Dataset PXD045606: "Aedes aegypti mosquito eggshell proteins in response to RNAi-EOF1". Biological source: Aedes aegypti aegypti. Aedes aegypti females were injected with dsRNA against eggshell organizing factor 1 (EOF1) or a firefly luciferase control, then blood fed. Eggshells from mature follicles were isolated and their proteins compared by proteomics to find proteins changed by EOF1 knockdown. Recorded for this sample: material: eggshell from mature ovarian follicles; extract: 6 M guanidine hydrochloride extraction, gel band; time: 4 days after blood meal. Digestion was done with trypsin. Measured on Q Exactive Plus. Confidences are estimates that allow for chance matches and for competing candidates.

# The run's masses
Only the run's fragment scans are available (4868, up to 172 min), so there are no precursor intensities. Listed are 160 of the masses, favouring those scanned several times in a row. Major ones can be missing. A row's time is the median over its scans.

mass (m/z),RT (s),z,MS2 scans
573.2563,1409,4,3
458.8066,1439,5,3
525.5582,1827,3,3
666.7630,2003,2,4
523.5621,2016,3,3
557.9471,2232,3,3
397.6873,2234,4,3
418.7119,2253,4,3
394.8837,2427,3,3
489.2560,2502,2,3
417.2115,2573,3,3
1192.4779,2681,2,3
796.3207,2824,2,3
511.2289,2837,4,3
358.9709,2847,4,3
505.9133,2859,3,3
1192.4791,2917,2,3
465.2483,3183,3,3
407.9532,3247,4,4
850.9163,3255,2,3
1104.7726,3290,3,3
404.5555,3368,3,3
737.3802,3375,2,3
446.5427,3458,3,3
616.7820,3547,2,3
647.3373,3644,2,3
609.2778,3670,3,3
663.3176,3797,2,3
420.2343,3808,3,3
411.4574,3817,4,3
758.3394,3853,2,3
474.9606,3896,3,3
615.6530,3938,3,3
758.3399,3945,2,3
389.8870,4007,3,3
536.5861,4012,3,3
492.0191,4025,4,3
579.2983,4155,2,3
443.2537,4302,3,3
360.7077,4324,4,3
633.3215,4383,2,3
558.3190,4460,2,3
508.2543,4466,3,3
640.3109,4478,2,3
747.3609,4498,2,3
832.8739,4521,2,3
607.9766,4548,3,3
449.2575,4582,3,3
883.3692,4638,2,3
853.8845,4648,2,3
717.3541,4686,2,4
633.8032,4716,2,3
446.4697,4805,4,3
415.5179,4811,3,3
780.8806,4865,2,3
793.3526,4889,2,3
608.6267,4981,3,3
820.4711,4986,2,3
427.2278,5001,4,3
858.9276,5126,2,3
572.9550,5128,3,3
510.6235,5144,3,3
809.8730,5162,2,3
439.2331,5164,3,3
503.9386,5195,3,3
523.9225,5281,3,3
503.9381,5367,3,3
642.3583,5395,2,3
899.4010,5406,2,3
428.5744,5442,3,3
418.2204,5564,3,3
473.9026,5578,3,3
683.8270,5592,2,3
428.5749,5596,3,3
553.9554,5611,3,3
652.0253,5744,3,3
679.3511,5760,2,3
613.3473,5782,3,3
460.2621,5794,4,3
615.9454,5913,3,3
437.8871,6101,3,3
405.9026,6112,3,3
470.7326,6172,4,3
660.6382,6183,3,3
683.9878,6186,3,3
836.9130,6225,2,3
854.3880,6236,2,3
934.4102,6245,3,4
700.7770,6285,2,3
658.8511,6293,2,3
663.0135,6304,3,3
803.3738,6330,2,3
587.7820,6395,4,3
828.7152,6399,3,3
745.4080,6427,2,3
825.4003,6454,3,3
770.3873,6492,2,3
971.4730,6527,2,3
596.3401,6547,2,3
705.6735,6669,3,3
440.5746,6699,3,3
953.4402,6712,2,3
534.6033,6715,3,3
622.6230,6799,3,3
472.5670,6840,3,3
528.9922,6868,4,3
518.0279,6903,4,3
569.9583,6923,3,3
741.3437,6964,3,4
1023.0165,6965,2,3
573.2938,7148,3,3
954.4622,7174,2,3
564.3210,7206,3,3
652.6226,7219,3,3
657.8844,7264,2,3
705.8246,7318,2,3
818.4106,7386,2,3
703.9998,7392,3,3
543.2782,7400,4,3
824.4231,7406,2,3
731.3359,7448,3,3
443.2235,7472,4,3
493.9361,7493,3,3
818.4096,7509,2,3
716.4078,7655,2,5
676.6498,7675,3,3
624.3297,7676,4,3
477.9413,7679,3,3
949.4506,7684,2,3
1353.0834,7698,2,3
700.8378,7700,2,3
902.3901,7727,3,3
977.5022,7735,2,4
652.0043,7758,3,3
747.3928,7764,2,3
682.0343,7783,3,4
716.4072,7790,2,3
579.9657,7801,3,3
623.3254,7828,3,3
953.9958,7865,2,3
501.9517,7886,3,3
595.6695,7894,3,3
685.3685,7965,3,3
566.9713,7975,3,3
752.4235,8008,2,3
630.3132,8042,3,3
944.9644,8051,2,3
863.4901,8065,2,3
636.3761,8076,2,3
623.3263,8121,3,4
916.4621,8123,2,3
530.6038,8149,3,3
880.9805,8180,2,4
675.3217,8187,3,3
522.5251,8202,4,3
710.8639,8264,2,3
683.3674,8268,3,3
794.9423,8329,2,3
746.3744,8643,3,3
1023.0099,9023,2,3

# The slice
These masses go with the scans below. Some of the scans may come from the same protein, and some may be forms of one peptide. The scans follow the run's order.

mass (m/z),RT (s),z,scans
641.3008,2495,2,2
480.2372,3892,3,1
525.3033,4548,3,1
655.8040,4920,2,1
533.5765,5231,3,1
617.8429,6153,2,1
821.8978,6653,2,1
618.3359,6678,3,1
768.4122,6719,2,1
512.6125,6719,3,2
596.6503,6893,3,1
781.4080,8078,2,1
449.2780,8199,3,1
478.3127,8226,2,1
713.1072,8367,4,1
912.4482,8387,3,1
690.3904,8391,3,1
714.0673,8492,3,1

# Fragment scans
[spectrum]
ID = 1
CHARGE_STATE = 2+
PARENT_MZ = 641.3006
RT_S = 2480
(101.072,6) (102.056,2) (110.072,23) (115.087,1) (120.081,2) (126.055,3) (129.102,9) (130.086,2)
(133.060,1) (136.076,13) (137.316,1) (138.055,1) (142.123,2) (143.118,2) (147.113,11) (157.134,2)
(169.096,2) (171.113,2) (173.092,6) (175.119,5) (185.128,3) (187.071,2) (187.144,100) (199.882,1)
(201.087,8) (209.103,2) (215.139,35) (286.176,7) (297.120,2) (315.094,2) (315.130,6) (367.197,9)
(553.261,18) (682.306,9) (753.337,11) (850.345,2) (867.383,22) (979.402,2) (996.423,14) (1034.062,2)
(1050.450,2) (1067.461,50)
Sequence: TLAENAEGEGYK
Assignment confidence: high, 99%
Source protein: Peptidyl-prolyl cis-trans isomerase (AaeL_AAEL013279, Q16JN0)
Labelled peaks: 147.113 = y_1, 367.197 = y_3, 553.261 = y_5, 682.306 = y_6, 753.337 = y_7, 867.383 = y_8, 996.423 = y_9, 1067.461 = y_10, 215.139 = b_2, 286.176 = b_3, 129.102 = y_1-H2O, 130.086 = y_1-NH3, 979.402 = y_9-NH3, 187.144 = a_2, 157.134 = int(LA-CO), 173.092 = int(AE-CO), 185.128 = int(LA), 187.071 = int(EG), 201.087 = int(AE), 297.120 = int(AEN-H2O), 315.130 = int(AEN), 102.056 = immonium E, 136.076 = immonium Y

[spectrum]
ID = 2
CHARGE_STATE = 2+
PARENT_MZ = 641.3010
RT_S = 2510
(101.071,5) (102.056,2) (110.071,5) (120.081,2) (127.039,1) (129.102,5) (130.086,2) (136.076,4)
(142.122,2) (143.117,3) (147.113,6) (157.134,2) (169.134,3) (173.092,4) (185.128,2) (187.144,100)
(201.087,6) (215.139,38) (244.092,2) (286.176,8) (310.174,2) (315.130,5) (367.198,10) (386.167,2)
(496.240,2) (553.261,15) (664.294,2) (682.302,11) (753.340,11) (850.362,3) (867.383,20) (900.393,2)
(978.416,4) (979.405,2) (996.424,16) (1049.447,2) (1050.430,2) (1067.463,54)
Same precursor as scan 1. The peaks in common include scan 1's y_1, y_3, y_5, y_6, y_7, y_8, y_9 and y_10.
Sequence: TLAENAEGEGYK
Assignment confidence: high, 99%
Source protein: Peptidyl-prolyl cis-trans isomerase (AaeL_AAEL013279, Q16JN0)
Labelled peaks: 147.113 = y_1, 310.174 = y_2, 367.198 = y_3, 496.240 = y_4, 553.261 = y_5, 682.302 = y_6, 753.340 = y_7, 867.383 = y_8, 996.424 = y_9, 1067.463 = y_10, 215.139 = b_2, 286.176 = b_3, 129.102 = y_1-H2O, 130.086 = y_1-NH3, 664.294 = y_6-H2O, 850.362 = y_8-NH3, 978.416 = y_9-H2O, 979.405 = y_9-NH3, 1049.447 = y_10-H2O, 1050.430 = y_10-NH3, 187.144 = a_2, 157.134 = int(LA-CO), 173.092 = int(AE-CO), 185.128 = int(LA), 201.087 = int(AE), 244.092 = int(EN), 315.130 = int(AEN), 386.167 = int(AENA), 102.056 = immonium E, 136.076 = immonium Y

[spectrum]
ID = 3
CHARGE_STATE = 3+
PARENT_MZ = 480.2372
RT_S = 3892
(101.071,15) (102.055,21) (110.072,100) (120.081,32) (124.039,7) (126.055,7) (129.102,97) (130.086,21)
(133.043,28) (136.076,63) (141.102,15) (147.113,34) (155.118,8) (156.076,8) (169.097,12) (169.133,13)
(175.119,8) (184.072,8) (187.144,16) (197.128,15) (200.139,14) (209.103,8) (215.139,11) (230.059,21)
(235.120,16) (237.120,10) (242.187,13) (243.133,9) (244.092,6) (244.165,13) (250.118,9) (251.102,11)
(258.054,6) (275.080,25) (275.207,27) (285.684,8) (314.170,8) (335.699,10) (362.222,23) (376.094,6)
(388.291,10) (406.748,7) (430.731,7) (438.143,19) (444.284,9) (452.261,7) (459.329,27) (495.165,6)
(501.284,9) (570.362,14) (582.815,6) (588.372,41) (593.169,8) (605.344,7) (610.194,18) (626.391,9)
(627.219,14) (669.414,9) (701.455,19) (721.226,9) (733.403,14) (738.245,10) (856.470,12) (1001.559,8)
Sequence: C[+57.0215]NYGDQLEALKK
Assignment confidence: high, 99%
Source protein: AAEL006336-PA (AaeL_AAEL006336, Q176I0)
Labelled peaks: 147.113 = y_1, 275.207 = y_2, 388.291 = y_3, 459.329 = y_4, 588.372 = y_5, 701.455 = y_6, 1001.559 = y_9, 501.284 = y_9^2, 582.815 = y_10^2, 275.080 = b_2, 438.143 = b_3, 495.165 = b_4, 610.194 = b_5, 738.245 = b_6, 129.102 = y_1-H2O, 130.086 = y_1-NH3, 570.362 = y_5-H2O, 285.684 = y_5-H2O^2, 406.748 = y_7-NH3^2, 258.054 = b_2-NH3, 593.169 = b_5-NH3, 721.226 = b_6-NH3, 133.043 = a_1, 314.170 = int(LEA), 101.071 = immonium Q, 102.055 = immonium E, 136.076 = immonium Y

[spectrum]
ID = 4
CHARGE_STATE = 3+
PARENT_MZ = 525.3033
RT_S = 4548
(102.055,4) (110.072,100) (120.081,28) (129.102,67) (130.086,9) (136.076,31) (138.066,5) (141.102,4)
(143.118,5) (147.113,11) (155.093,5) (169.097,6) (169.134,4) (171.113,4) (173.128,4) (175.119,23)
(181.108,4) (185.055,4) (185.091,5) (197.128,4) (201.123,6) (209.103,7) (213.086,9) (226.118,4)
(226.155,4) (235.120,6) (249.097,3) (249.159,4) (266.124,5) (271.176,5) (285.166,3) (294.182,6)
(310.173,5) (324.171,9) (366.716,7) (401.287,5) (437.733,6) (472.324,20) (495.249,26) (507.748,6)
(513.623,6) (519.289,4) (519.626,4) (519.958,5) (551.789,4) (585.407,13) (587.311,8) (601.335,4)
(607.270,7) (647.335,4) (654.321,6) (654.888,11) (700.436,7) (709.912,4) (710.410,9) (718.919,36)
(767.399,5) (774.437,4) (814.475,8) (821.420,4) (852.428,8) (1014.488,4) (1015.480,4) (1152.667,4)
Sequence: HQRPQLNDIALLR
Assignment confidence: high, 99%
Source protein: CLIP domain-containing serine protease (23687745, A0A6I8U7N4)
Labelled peaks: 175.119 = y_1, 401.287 = y_3, 472.324 = y_4, 585.407 = y_5, 700.436 = y_6, 814.475 = y_7, 1152.667 = y_10, 654.888 = y_11^2, 718.919 = y_12^2, 266.124 = b_2, 647.335 = b_5, 324.171 = b_5^2, 437.733 = b_7^2, 495.249 = b_8^2, 551.789 = b_9^2, 587.311 = b_10^2, 271.176 = y_2-NH3, 709.912 = y_12-H2O^2, 710.410 = y_12-NH3^2, 249.097 = b_2-NH3, 519.626 = precursor-NH3^3, 226.118 = int(PQ), 285.166 = int(QR), 110.072 = immonium H, 519.958 = precursor-NH3^3 iso1

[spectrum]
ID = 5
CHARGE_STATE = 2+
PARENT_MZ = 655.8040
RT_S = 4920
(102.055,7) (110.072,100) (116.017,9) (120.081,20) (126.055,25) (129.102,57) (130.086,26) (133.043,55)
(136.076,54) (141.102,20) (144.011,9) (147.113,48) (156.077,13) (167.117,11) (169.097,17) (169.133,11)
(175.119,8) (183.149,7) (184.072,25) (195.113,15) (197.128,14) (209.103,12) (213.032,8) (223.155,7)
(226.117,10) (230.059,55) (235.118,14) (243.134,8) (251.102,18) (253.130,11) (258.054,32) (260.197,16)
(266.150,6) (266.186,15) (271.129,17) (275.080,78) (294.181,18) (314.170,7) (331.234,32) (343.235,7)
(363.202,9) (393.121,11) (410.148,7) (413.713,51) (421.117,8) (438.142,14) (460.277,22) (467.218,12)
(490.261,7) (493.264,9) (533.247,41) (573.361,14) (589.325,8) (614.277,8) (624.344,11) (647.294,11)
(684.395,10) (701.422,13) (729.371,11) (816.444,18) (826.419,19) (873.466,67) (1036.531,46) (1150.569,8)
Compared with scan 3, this peptide measures about 128.10 Da lighter. Recurring here: that scan's b_2, b_3 and y_1. Shifted by that mass: that scan's y_3 to 260.197 (y_2 here), y_4 to 331.234 (y_3 here), y_5 to 460.277 (y_4 here), y_6 to 573.361 (y_5 here), y_9 to 873.466 (y_8 here).
Sequence: C[+57.0215]NYGDQLEALK
Assignment confidence: high, 99%
Source protein: AAEL006336-PA (AaeL_AAEL006336, Q176I0)
Labelled peaks: 147.113 = y_1, 260.197 = y_2, 331.234 = y_3, 460.277 = y_4, 573.361 = y_5, 701.422 = y_6, 816.444 = y_7, 873.466 = y_8, 1036.531 = y_9, 1150.569 = y_10, 275.080 = b_2, 438.142 = b_3, 129.102 = y_1-H2O, 130.086 = y_1-NH3, 684.395 = y_6-NH3, 258.054 = b_2-NH3, 421.117 = b_3-NH3, 133.043 = a_1, 410.148 = a_3, 647.294 = precursor-NH3^2, 243.134 = int(LE), 314.170 = int(LEA), 102.055 = immonium E, 136.076 = immonium Y

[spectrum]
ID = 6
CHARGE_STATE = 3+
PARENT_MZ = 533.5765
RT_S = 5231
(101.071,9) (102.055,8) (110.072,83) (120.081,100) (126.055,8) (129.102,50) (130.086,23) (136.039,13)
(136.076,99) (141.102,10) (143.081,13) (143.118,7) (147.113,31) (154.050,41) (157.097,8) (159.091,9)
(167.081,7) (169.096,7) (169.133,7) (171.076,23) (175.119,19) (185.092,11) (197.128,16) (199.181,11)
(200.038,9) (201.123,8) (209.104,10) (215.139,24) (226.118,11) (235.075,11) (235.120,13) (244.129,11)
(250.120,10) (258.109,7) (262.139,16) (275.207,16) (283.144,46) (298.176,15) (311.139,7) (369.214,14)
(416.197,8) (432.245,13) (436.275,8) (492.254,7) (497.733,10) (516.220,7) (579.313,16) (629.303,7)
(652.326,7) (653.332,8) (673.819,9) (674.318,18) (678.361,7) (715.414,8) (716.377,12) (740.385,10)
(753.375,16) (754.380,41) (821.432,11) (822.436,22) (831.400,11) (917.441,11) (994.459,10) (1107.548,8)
Sequence: SM[+15.9949]QELYDHFGLDK
Assignment confidence: high, 99%
Source protein: Rab GDP dissociation inhibitor (AaeL_AAEL012904, A0A1S4FXD4)
Labelled peaks: 147.113 = y_1, 262.139 = y_2, 432.245 = y_4, 579.313 = y_5, 716.377 = y_6, 831.400 = y_7, 994.459 = y_8, 497.733 = y_8^2, 1107.548 = y_9, 235.075 = b_2, 129.102 = y_1-H2O, 130.086 = y_1-NH3, 244.129 = y_2-H2O, 673.819 = y_11-H2O^2, 674.318 = y_11-NH3^2, 171.076 = b_2-CH4SO, 258.109 = int(QE), 101.071 = immonium Q, 102.055 = immonium E, 110.072 = immonium H, 120.081 = immonium F, 136.076 = immonium Y

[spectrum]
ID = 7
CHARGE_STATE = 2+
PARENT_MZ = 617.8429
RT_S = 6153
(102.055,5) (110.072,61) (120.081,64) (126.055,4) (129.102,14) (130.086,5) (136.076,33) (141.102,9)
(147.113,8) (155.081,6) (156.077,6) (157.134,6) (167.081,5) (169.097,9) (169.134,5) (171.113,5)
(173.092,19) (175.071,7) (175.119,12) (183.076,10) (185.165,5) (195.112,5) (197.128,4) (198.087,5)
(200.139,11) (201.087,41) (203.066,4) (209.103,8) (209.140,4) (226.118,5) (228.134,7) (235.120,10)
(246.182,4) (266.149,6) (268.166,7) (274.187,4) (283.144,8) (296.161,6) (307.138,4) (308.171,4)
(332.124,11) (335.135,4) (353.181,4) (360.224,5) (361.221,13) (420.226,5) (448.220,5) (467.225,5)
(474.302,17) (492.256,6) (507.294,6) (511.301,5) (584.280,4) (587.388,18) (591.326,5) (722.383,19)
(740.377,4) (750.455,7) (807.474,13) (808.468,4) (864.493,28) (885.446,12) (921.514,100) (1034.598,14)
Sequence: EAIGGGYIISVR
Assignment confidence: high, 99%
Source protein: AAEL006336-PA (AaeL_AAEL006336, Q176I0)
Labelled peaks: 175.119 = y_1, 274.187 = y_2, 361.221 = y_3, 474.302 = y_4, 587.388 = y_5, 750.455 = y_6, 807.474 = y_7, 864.493 = y_8, 921.514 = y_9, 1034.598 = y_10, 201.087 = b_2, 183.076 = b_2-H2O, 296.161 = b_3-H2O, 353.181 = b_4-H2O, 467.225 = b_6-H2O, 102.055 = a_1, 173.092 = a_2, 171.113 = int(IG), 228.134 = int(IGG), 335.135 = int(GGGY), 136.076 = immonium Y

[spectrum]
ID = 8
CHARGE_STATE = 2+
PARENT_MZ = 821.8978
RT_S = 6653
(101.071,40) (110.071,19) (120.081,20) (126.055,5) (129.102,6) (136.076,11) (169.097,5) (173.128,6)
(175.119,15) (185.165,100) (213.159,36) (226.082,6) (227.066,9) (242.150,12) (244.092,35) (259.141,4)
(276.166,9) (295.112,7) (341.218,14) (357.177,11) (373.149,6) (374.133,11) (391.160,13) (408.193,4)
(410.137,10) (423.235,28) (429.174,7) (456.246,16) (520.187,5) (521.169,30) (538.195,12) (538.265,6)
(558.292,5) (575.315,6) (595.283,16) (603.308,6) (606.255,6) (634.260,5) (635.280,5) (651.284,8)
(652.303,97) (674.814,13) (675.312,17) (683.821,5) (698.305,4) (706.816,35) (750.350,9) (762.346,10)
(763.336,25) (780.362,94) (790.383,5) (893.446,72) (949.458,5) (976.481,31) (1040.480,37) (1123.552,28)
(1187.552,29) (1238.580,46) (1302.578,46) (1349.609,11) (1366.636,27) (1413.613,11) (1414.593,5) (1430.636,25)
Sequence: VIQDFM[+15.9949]IQGGDFTR
Assignment confidence: high, 99%
Source protein: Peptidyl-prolyl cis-trans isomerase (AaeL_AAEL013279, Q16JN0)
Labelled peaks: 175.119 = y_1, 276.166 = y_2, 423.235 = y_3, 538.265 = y_4, 595.283 = y_5, 652.303 = y_6, 780.362 = y_7, 893.446 = y_8, 1040.480 = y_9, 1187.552 = y_10, 1302.578 = y_11, 1430.636 = y_12, 213.159 = b_2, 341.218 = b_3, 456.246 = b_4, 603.308 = b_5, 750.350 = b_6, 259.141 = y_2-NH3, 635.280 = y_6-NH3, 762.346 = y_7-H2O, 763.336 = y_7-NH3, 976.481 = y_9-CH4SO, 1123.552 = y_10-CH4SO, 1238.580 = y_11-CH4SO, 1366.636 = y_12-CH4SO, 1413.613 = y_12-NH3, 706.816 = y_12-H2O^2, 1349.609 = b_12-H2O, 185.165 = a_2, 575.315 = a_5, 242.150 = int(IQ), 244.092 = int(QD), 295.112 = int(FM[+15.9949]), 357.177 = int(IQD), 391.160 = int(QDF), 408.193 = int(FM[+15.9949]I), 410.137 = int(DFM[+15.9949]), 538.195 = int(QDFM[+15.9949]), 101.071 = immonium Q, 120.081 = immonium F

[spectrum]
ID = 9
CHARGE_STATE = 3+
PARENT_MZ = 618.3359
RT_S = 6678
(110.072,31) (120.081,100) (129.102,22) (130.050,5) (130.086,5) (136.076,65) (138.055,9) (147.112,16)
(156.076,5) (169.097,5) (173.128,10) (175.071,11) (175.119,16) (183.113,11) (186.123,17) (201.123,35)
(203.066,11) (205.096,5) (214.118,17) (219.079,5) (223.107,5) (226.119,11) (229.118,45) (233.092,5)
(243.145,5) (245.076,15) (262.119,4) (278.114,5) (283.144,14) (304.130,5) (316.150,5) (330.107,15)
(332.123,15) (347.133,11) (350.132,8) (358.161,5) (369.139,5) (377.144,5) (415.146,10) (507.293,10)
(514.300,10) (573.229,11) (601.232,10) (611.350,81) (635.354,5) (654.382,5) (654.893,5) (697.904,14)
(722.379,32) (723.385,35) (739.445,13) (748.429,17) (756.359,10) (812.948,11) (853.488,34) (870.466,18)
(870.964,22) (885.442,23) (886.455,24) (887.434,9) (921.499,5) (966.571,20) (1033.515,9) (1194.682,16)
Sequence: IDETSIDLLNKPPIER
Assignment confidence: high, 99%
Source protein: Uncharacterized protein (5567889, Q176J6)
Labelled peaks: 175.119 = y_1, 514.300 = y_4, 611.350 = y_5, 739.445 = y_6, 853.488 = y_7, 966.571 = y_8, 1194.682 = y_10, 654.382 = y_11^2, 697.904 = y_12^2, 748.429 = y_13^2, 812.948 = y_14^2, 870.466 = y_15^2, 229.118 = b_2, 358.161 = b_3, 887.434 = b_8, 201.123 = a_2, 316.150 = int(SID), 870.964 = y_15^2 iso1

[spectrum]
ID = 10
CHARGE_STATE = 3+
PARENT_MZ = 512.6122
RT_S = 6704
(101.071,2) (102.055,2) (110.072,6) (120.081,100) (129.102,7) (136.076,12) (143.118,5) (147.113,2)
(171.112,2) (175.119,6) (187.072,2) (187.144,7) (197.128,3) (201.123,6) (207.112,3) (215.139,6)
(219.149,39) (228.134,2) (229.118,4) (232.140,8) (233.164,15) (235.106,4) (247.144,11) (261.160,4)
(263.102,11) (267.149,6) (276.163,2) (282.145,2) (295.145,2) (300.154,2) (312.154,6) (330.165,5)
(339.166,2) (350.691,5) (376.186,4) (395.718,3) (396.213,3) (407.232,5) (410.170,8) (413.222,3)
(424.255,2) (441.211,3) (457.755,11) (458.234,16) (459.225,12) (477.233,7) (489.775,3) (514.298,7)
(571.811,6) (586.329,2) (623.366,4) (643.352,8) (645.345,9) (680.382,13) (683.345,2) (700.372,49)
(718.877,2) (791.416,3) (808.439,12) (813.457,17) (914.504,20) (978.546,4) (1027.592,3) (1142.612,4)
Sequence: VFFDITIGGKPEGR
Assignment confidence: high, 99%
Source protein: Peptidyl-prolyl cis-trans isomerase (AaeL_AAEL013279, Q16JN0)
Labelled peaks: 175.119 = y_1, 232.140 = y_2, 458.234 = y_4, 586.329 = y_5, 643.352 = y_6, 700.372 = y_7, 350.691 = y_7^2, 813.457 = y_8, 407.232 = y_8^2, 914.504 = y_9, 457.755 = y_9^2, 1027.592 = y_10, 514.298 = y_10^2, 1142.612 = y_11, 571.811 = y_11^2, 645.345 = y_12^2, 718.877 = y_13^2, 247.144 = b_2, 441.211 = y_4-NH3, 683.345 = y_7-NH3, 219.149 = a_2, 143.118 = int(IG-CO), 171.112 = int(IG), 187.072 = int(EG), 187.144 = int(IT-CO), 197.128 = int(IT-H2O), 201.123 = int(DI-CO), 215.139 = int(IT), 228.134 = int(IGG), 229.118 = int(DI), 235.106 = int(FD-CO), 263.102 = int(FD), 267.149 = int(FF-CO), 295.145 = int(FF), 312.154 = int(DIT-H2O), 330.165 = int(DIT), 376.186 = int(FDI), 410.170 = int(FFD), 477.233 = int(FDIT), 102.055 = immonium E, 120.081 = immonium F

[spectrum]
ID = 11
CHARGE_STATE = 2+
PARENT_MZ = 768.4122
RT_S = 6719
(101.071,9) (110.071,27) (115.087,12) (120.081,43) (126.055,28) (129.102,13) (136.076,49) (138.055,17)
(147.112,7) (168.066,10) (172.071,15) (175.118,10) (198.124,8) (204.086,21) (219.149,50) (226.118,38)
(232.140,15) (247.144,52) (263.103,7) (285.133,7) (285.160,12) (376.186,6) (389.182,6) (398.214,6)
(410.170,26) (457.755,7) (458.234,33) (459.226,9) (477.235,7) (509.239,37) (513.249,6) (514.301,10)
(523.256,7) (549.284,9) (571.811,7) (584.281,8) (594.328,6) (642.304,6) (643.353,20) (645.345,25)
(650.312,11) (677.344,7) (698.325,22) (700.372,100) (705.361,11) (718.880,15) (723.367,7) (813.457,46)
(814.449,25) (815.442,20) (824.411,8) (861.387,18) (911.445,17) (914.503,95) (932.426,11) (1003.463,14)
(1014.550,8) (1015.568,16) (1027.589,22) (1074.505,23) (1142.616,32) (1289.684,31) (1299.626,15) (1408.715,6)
Same neutral mass as scan 10, at another charge and at about the same time. Shared peaks include scan 10's y_9, y_9^2, y_10, y_10^2, y_11, y_11^2, y_12^2 and y_13^2.
Sequence: VFFDITIGGKPEGR
Assignment confidence: high, 99%
Source protein: Peptidyl-prolyl cis-trans isomerase (AaeL_AAEL013279, Q16JN0)
Labelled peaks: 175.118 = y_1, 232.140 = y_2, 458.234 = y_4, 643.353 = y_6, 700.372 = y_7, 813.457 = y_8, 914.503 = y_9, 457.755 = y_9^2, 1027.589 = y_10, 514.301 = y_10^2, 1142.616 = y_11, 571.811 = y_11^2, 1289.684 = y_12, 645.345 = y_12^2, 718.880 = y_13^2, 247.144 = b_2, 509.239 = b_4, 723.367 = b_6, 705.361 = b_6-H2O, 219.149 = a_2, 263.103 = int(FD), 376.186 = int(FDI), 410.170 = int(FFD), 477.235 = int(FDIT), 523.256 = int(FFDI), 120.081 = immonium F

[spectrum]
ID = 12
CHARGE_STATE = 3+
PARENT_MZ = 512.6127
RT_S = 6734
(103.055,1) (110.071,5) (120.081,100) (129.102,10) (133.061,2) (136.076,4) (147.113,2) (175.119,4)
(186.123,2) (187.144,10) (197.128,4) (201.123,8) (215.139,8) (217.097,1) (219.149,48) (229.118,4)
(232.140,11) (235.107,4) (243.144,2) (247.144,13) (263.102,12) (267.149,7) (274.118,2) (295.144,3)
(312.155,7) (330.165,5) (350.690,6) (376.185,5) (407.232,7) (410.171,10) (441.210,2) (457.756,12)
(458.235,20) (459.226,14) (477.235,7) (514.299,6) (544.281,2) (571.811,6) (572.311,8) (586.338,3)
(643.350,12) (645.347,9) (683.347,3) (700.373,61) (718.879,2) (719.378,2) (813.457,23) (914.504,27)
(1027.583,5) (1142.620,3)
The same precursor as scan 10. Shared peaks include scan 10's y_9, y_9^2, y_10, y_10^2, y_11, y_11^2, y_12^2 and y_13^2.
Sequence: VFFDITIGGKPEGR
Assignment confidence: high, 99%
Source protein: Peptidyl-prolyl cis-trans isomerase (AaeL_AAEL013279, Q16JN0)
Labelled peaks: 175.119 = y_1, 232.140 = y_2, 458.235 = y_4, 643.350 = y_6, 700.373 = y_7, 350.690 = y_7^2, 813.457 = y_8, 407.232 = y_8^2, 914.504 = y_9, 457.756 = y_9^2, 1027.583 = y_10, 514.299 = y_10^2, 1142.620 = y_11, 571.811 = y_11^2, 645.347 = y_12^2, 718.879 = y_13^2, 247.144 = b_2, 441.210 = y_4-NH3, 683.347 = y_7-NH3, 219.149 = a_2, 186.123 = int(GK), 187.144 = int(IT-CO), 197.128 = int(IT-H2O), 201.123 = int(DI-CO), 215.139 = int(IT), 229.118 = int(DI), 235.107 = int(FD-CO), 243.144 = int(GGK), 263.102 = int(FD), 267.149 = int(FF-CO), 295.144 = int(FF), 312.155 = int(DIT-H2O), 330.165 = int(DIT), 376.185 = int(FDI), 410.171 = int(FFD), 477.235 = int(FDIT), 120.081 = immonium F, 572.311 = y_11^2 iso1, 719.378 = y_13^2 iso1

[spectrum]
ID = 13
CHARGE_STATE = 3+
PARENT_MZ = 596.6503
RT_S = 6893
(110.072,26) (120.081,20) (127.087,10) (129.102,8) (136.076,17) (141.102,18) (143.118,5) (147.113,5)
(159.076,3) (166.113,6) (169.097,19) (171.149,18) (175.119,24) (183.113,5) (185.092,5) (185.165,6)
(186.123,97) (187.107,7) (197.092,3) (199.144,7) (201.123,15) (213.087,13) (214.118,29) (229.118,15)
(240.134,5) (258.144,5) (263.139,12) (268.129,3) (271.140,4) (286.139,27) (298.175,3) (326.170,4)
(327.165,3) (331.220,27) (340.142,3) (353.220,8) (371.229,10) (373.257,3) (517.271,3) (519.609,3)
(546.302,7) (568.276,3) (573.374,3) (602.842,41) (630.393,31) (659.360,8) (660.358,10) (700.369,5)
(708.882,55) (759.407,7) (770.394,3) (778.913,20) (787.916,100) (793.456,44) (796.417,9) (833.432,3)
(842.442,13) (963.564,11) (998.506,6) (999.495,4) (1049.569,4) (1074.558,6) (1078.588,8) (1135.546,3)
Sequence: NVGTPDISFAQVIDRR
Assignment confidence: high, 99%
Source protein: Tyrosinase copper-binding domain-containing protein (5574118, A0A6I8TYC1)
Labelled peaks: 175.119 = y_1, 331.220 = y_2, 166.113 = y_2^2, 546.302 = y_9^2, 602.842 = y_10^2, 660.358 = y_11^2, 708.882 = y_12^2, 759.407 = y_13^2, 787.916 = y_14^2, 214.118 = b_2, 271.140 = b_3, 1074.558 = y_9-NH3, 700.369 = y_12-NH3^2, 778.913 = y_14-H2O^2, 197.092 = b_2-NH3, 186.123 = a_2, 159.076 = int(GT), 183.113 = int(IS-H2O), 185.092 = int(PD-CO), 201.123 = int(IS), 213.087 = int(PD), 229.118 = int(DI), 240.134 = int(VGT-H2O), 258.144 = int(VGT), 326.170 = int(PDI), 120.081 = immonium F

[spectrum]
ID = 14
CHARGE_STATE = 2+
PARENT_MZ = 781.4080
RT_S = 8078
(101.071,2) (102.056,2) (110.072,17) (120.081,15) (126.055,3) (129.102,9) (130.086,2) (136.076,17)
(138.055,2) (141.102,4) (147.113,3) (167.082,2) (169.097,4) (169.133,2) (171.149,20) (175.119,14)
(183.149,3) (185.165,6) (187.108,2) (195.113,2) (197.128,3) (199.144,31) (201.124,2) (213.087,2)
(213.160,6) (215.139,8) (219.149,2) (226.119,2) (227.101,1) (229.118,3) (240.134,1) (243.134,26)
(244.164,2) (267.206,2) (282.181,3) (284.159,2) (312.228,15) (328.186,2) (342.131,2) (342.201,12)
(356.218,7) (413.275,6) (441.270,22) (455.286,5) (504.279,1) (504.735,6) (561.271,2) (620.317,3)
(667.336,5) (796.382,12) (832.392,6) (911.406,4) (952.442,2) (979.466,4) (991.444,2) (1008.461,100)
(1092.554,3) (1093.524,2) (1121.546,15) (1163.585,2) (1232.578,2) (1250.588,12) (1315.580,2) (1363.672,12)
Sequence: VVLEIPDEYLTDR
Assignment confidence: high, 99%
Source protein: Tyrosinase copper-binding domain-containing protein (5574118, A0A6I8TYC1)
Labelled peaks: 175.119 = y_1, 504.279 = y_4, 667.336 = y_5, 796.382 = y_6, 911.406 = y_7, 1008.461 = y_8, 504.735 = y_8^2, 1121.546 = y_9, 561.271 = y_9^2, 1250.588 = y_10, 1363.672 = y_11, 199.144 = b_2, 312.228 = b_3, 441.270 = b_4, 991.444 = y_8-NH3, 1232.578 = y_10-H2O, 171.149 = a_2, 413.275 = a_4, 185.165 = int(VL-CO), 197.128 = int(LT-H2O), 213.087 = int(PD), 213.160 = int(VL), 215.139 = int(LT), 243.134 = int(LE), 342.131 = int(PDE), 342.201 = int(VLE), 356.218 = int(LEI), 455.286 = int(VLEI), 102.056 = immonium E, 136.076 = immonium Y

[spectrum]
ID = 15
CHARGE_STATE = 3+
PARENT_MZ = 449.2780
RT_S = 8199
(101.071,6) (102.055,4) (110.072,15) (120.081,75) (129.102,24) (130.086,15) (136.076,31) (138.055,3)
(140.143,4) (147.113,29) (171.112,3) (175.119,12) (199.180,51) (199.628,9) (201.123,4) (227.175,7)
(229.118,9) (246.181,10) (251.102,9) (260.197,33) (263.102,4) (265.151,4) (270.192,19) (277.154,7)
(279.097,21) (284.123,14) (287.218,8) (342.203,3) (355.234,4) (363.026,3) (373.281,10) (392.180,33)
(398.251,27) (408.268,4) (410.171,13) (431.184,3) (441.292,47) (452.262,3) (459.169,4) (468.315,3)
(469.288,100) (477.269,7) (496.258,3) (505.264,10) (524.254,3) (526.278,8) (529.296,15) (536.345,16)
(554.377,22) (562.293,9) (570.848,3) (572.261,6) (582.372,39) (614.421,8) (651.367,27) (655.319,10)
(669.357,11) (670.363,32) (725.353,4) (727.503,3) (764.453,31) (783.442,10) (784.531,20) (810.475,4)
Sequence: RLQALLDYLIK
Assignment confidence: high, 99%
Source protein: Uncharacterized protein (5567889, Q176J6)
Labelled peaks: 147.113 = y_1, 260.197 = y_2, 373.281 = y_3, 536.345 = y_4, 651.367 = y_5, 764.453 = y_6, 270.192 = b_2, 398.251 = b_3, 199.628 = b_3^2, 469.288 = b_4, 582.372 = b_5, 810.475 = b_7, 129.102 = y_1-H2O, 130.086 = y_1-NH3, 452.262 = b_4-NH3, 441.292 = a_4, 554.377 = a_5, 342.203 = int(LLD), 392.180 = int(LDY), 505.264 = int(LLDY), 101.071 = immonium Q, 136.076 = immonium Y

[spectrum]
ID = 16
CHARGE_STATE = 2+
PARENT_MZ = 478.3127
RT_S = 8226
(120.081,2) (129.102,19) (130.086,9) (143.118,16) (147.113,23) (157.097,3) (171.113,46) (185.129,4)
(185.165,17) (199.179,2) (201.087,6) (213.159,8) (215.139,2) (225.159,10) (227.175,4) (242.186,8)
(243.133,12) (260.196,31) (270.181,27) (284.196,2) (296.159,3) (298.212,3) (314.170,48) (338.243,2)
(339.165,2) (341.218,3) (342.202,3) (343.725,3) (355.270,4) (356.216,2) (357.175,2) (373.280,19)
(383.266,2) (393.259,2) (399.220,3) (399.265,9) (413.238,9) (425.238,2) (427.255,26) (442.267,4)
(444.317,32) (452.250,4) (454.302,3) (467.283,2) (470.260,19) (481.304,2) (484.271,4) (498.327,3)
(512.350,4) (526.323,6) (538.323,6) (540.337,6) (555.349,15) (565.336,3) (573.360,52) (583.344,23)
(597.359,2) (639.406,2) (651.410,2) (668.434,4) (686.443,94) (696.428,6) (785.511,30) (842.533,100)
Sequence: LGVLEALLK
Assignment confidence: high, 99%
Source protein: AAEL006336-PA (AaeL_AAEL006336, Q176I0)
Labelled peaks: 147.113 = y_1, 260.196 = y_2, 373.280 = y_3, 444.317 = y_4, 573.360 = y_5, 686.443 = y_6, 343.725 = y_6^2, 785.511 = y_7, 393.259 = y_7^2, 842.533 = y_8, 171.113 = b_2, 270.181 = b_3, 383.266 = b_4, 583.344 = b_6, 696.428 = b_7, 129.102 = y_1-H2O, 130.086 = y_1-NH3, 355.270 = y_3-H2O, 555.349 = y_5-H2O, 668.434 = y_6-H2O, 565.336 = b_6-H2O, 143.118 = a_2, 242.186 = a_3, 157.097 = int(GV), 185.129 = int(AL), 185.165 = int(VL-CO), 199.179 = int(LL-CO), 201.087 = int(EA), 213.159 = int(VL), 215.139 = int(LE-CO), 227.175 = int(LL), 243.133 = int(LE), 296.159 = int(LEA-H2O), 298.212 = int(ALL), 314.170 = int(LEA), 342.202 = int(VLE), 399.220 = int(GVLE), 413.238 = int(VLEA), 427.255 = int(LEAL)

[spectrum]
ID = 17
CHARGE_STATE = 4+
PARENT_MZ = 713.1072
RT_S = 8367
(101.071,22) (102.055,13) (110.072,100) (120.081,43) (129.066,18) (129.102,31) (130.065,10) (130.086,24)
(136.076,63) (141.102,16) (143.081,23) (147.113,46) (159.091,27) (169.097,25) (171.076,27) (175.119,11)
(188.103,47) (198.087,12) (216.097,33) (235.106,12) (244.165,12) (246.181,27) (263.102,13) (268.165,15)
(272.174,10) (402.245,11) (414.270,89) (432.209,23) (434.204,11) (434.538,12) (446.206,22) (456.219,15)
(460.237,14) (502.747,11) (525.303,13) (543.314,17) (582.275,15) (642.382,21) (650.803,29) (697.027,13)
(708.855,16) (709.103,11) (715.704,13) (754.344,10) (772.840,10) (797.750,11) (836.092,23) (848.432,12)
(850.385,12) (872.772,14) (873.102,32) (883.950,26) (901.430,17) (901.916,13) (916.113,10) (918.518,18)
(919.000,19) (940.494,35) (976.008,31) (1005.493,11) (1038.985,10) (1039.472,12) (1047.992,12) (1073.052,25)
Sequence: NTQDFVGHALALYRDDDYLVEPAVK
Assignment confidence: high, 99%
Source protein: Rab GDP dissociation inhibitor (AaeL_AAEL012904, A0A1S4FXD4)
Labelled peaks: 147.113 = y_1, 246.181 = y_2, 414.270 = y_4, 543.314 = y_5, 642.382 = y_6, 848.432 = y_14^2, 883.950 = y_15^2, 940.494 = y_16^2, 976.008 = y_17^2, 1073.052 = y_19^2, 715.704 = y_19^3, 797.750 = y_21^3, 836.092 = y_22^3, 216.097 = b_2, 129.102 = y_1-H2O, 130.086 = y_1-NH3, 525.303 = y_5-H2O, 198.087 = b_2-H2O, 1039.472 = b_18-NH3^2, 188.103 = a_2, 708.855 = precursor-NH3^4, 141.102 = int(PA-CO), 169.097 = int(PA), 235.106 = int(DF-CO), 263.102 = int(DF), 268.165 = int(PAV), 101.071 = immonium Q, 102.055 = immonium E, 110.072 = immonium H, 120.081 = immonium F, 136.076 = immonium Y, 709.103 = precursor-NH3^4 iso1

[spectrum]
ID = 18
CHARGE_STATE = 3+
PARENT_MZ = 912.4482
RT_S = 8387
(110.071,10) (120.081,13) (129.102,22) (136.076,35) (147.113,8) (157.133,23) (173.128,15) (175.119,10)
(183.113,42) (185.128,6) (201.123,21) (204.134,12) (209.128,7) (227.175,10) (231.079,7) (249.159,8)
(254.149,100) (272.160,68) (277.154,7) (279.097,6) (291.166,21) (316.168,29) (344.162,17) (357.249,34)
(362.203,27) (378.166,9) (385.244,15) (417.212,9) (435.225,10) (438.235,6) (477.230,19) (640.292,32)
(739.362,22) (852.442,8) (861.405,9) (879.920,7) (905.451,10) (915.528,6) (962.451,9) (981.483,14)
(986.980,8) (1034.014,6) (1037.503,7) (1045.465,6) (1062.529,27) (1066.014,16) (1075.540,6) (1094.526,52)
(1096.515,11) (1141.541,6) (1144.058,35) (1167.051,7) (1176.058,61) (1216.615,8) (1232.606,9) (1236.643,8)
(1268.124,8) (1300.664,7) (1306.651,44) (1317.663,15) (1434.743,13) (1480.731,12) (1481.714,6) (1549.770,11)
Sequence: LSAIYGGTYM[+15.9949]LDKPIDEIVYDASGK
Assignment confidence: fairly high, 90%
Source protein: Rab GDP dissociation inhibitor (AaeL_AAEL012904, A0A1S4FXD4)
Labelled peaks: 147.113 = y_1, 204.134 = y_2, 291.166 = y_3, 362.203 = y_4, 477.230 = y_5, 640.292 = y_6, 739.362 = y_7, 852.442 = y_8, 981.483 = y_9, 1096.515 = y_10, 1306.651 = y_12, 1434.743 = y_13, 1549.770 = y_14, 905.451 = y_16^2, 986.980 = y_17^2, 1037.503 = y_18^2, 1066.014 = y_19^2, 1094.526 = y_20^2, 1176.058 = y_21^2, 1232.606 = y_22^2, 1268.124 = y_23^2, 201.123 = b_2, 272.160 = b_3, 385.244 = b_4, 129.102 = y_1-H2O, 1034.014 = y_19-CH4SO^2, 1062.529 = y_20-CH4SO^2, 1144.058 = y_21-CH4SO^2, 1167.051 = y_21-H2O^2, 183.113 = b_2-H2O, 254.149 = b_3-H2O, 173.128 = a_2, 357.249 = a_4, 157.133 = int(AI-CO), 185.128 = int(AI), 249.159 = int(IY-CO), 277.154 = int(IY), 279.097 = int(YD), 378.166 = int(VYD), 435.225 = int(SAIY), 136.076 = immonium Y

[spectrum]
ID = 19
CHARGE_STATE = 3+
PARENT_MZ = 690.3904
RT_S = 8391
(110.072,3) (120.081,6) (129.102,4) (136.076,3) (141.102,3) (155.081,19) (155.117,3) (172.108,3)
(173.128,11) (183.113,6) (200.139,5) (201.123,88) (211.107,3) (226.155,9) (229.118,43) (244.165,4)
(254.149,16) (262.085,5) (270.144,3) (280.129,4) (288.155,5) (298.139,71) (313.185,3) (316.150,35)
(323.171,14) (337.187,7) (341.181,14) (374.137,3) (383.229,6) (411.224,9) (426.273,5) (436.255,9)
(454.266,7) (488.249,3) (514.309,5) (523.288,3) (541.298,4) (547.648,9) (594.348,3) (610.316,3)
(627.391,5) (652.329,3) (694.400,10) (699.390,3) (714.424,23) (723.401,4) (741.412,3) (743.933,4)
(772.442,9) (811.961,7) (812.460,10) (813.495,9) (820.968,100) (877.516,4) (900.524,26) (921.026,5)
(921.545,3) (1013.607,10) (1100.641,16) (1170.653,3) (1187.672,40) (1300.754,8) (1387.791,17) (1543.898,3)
Sequence: DLSLPGVSISSLSVSLNRPK
Assignment confidence: high, 99%
Source protein: Tyrosinase copper-binding domain-containing protein (5574118, A0A6I8TYC1)
Labelled peaks: 244.165 = y_2, 514.309 = y_4, 627.391 = y_5, 714.424 = y_6, 813.495 = y_7, 900.524 = y_8, 1013.607 = y_9, 1100.641 = y_10, 1187.672 = y_11, 1300.754 = y_12, 1387.791 = y_13, 694.400 = y_13^2, 743.933 = y_14^2, 772.442 = y_15^2, 820.968 = y_16^2, 877.516 = y_17^2, 921.026 = y_18^2, 229.118 = b_2, 316.150 = b_3, 129.102 = y_1-H2O, 226.155 = y_2-H2O, 1170.653 = y_11-NH3, 811.961 = y_16-H2O^2, 812.460 = y_16-NH3^2, 211.107 = b_2-H2O, 298.139 = b_3-H2O, 411.224 = b_4-H2O, 201.123 = a_2, 288.155 = a_3, 155.081 = int(PG), 254.149 = int(PGV), 341.181 = int(PGVS), 454.266 = int(PGVSI), 541.298 = int(PGVSIS)

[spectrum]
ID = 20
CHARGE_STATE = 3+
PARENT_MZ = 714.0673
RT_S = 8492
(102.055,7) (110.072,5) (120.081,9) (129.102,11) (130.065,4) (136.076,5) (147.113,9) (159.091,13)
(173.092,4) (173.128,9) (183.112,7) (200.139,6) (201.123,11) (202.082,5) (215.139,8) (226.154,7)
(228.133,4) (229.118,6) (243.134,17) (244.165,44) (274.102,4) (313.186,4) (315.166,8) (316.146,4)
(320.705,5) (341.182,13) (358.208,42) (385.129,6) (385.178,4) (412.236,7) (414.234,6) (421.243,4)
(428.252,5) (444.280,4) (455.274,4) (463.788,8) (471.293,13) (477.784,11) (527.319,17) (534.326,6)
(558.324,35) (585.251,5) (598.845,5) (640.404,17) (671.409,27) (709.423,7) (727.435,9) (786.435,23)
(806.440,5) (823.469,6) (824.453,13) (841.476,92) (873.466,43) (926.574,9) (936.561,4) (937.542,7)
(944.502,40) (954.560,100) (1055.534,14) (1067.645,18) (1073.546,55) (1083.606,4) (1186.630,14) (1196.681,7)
Sequence: KGIDILSNIIEASDLSINPK
Assignment confidence: high, 99%
Source protein: Tyrosinase copper-binding domain-containing protein (5574118, A0A6I8TYC1)
Labelled peaks: 147.113 = y_1, 244.165 = y_2, 358.208 = y_3, 471.293 = y_4, 558.324 = y_5, 671.409 = y_6, 786.435 = y_7, 873.466 = y_8, 944.502 = y_9, 1073.546 = y_10, 1186.630 = y_11, 414.234 = b_4, 527.319 = b_5, 640.404 = b_6, 320.705 = b_6^2, 727.435 = b_7, 841.476 = b_8, 421.243 = b_8^2, 954.560 = b_9, 477.784 = b_9^2, 1067.645 = b_10, 534.326 = b_10^2, 1196.681 = b_11, 598.845 = b_11^2, 129.102 = y_1-H2O, 226.154 = y_2-H2O, 341.182 = y_3-NH3, 1055.534 = y_10-H2O, 709.423 = b_7-H2O, 823.469 = b_8-H2O, 824.453 = b_8-NH3, 412.236 = b_8-H2O^2, 937.542 = b_9-NH3, 173.128 = int(LS-CO), 183.112 = int(LS-H2O), 200.139 = int(NI-CO), 201.123 = int(LS), 202.082 = int(SN), 215.139 = int(IE-CO), 228.133 = int(NI), 229.118 = int(ID), 243.134 = int(IE), 274.102 = int(ASD), 315.166 = int(LSN), 428.252 = int(ILSN), 102.055 = immonium E

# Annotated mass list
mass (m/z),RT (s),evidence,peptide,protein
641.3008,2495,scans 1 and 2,TLAENAEGEGYK,Peptidyl-prolyl cis-trans isomerase (Q16JN0)
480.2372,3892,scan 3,C[+57.0215]NYGDQLEALKK,AAEL006336-PA (Q176I0)
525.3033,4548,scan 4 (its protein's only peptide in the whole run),HQRPQLNDIALLR,CLIP domain-containing serine protease (A0A6I8U7N4) (rests on one peptide)
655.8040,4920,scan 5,C[+57.0215]NYGDQLEALK,AAEL006336-PA (Q176I0)
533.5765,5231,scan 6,SM[+15.9949]QELYDHFGLDK,Rab GDP dissociation inhibitor (A0A1S4FXD4)
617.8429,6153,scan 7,EAIGGGYIISVR,AAEL006336-PA (Q176I0)
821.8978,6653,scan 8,VIQDFM[+15.9949]IQGGDFTR,Peptidyl-prolyl cis-trans isomerase (Q16JN0)
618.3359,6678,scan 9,IDETSIDLLNKPPIER,Uncharacterized protein (Q176J6)
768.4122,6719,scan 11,VFFDITIGGKPEGR,Peptidyl-prolyl cis-trans isomerase (Q16JN0)
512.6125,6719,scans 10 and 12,VFFDITIGGKPEGR,Peptidyl-prolyl cis-trans isomerase (Q16JN0)
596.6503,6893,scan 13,NVGTPDISFAQVIDRR,Tyrosinase copper-binding domain-containing protein (A0A6I8TYC1)
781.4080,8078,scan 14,VVLEIPDEYLTDR,Tyrosinase copper-binding domain-containing protein (A0A6I8TYC1)
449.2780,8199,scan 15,RLQALLDYLIK,Uncharacterized protein (Q176J6)
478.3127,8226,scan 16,LGVLEALLK,AAEL006336-PA (Q176I0)
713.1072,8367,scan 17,NTQDFVGHALALYRDDDYLVEPAVK,Rab GDP dissociation inhibitor (A0A1S4FXD4)
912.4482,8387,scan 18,LSAIYGGTYM[+15.9949]LDKPIDEIVYDASGK,Rab GDP dissociation inhibitor (A0A1S4FXD4)
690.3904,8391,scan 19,DLSLPGVSISSLSVSLNRPK,Tyrosinase copper-binding domain-containing protein (A0A6I8TYC1)
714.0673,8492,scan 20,KGIDILSNIIEASDLSINPK,Tyrosinase copper-binding domain-containing protein (A0A6I8TYC1)

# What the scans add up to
- Scans 1, 2, 8, 10, 11 and 12: 3 peptides of Peptidyl-prolyl cis-trans isomerase (AaeL_AAEL013279, Q16JN0). These scans cover residues 26-39, 58-69 and 76-89 of its 198 residues.
- Scans 3, 5, 7 and 16: 4 peptides of AAEL006336-PA (AaeL_AAEL006336, Q176I0). These scans cover residues 140-151, 348-359 and 419-427 of its 467 residues.
- Scans 6, 17 and 18: 3 peptides of Rab GDP dissociation inhibitor (AaeL_AAEL012904, A0A1S4FXD4). These scans cover residues 166-203 and 240-264 of its 443 residues.
- Scans 9 and 15: 2 peptides of Uncharacterized protein (5567889, Q176J6). These scans cover residues 39-54 and 206-216 of its 221 residues.
- Scans 13, 14, 19 and 20: 4 peptides of Tyrosinase copper-binding domain-containing protein (5574118, A0A6I8TYC1). These scans cover residues 27-39, 63-78, 339-358 and 425-444 of its 690 residues.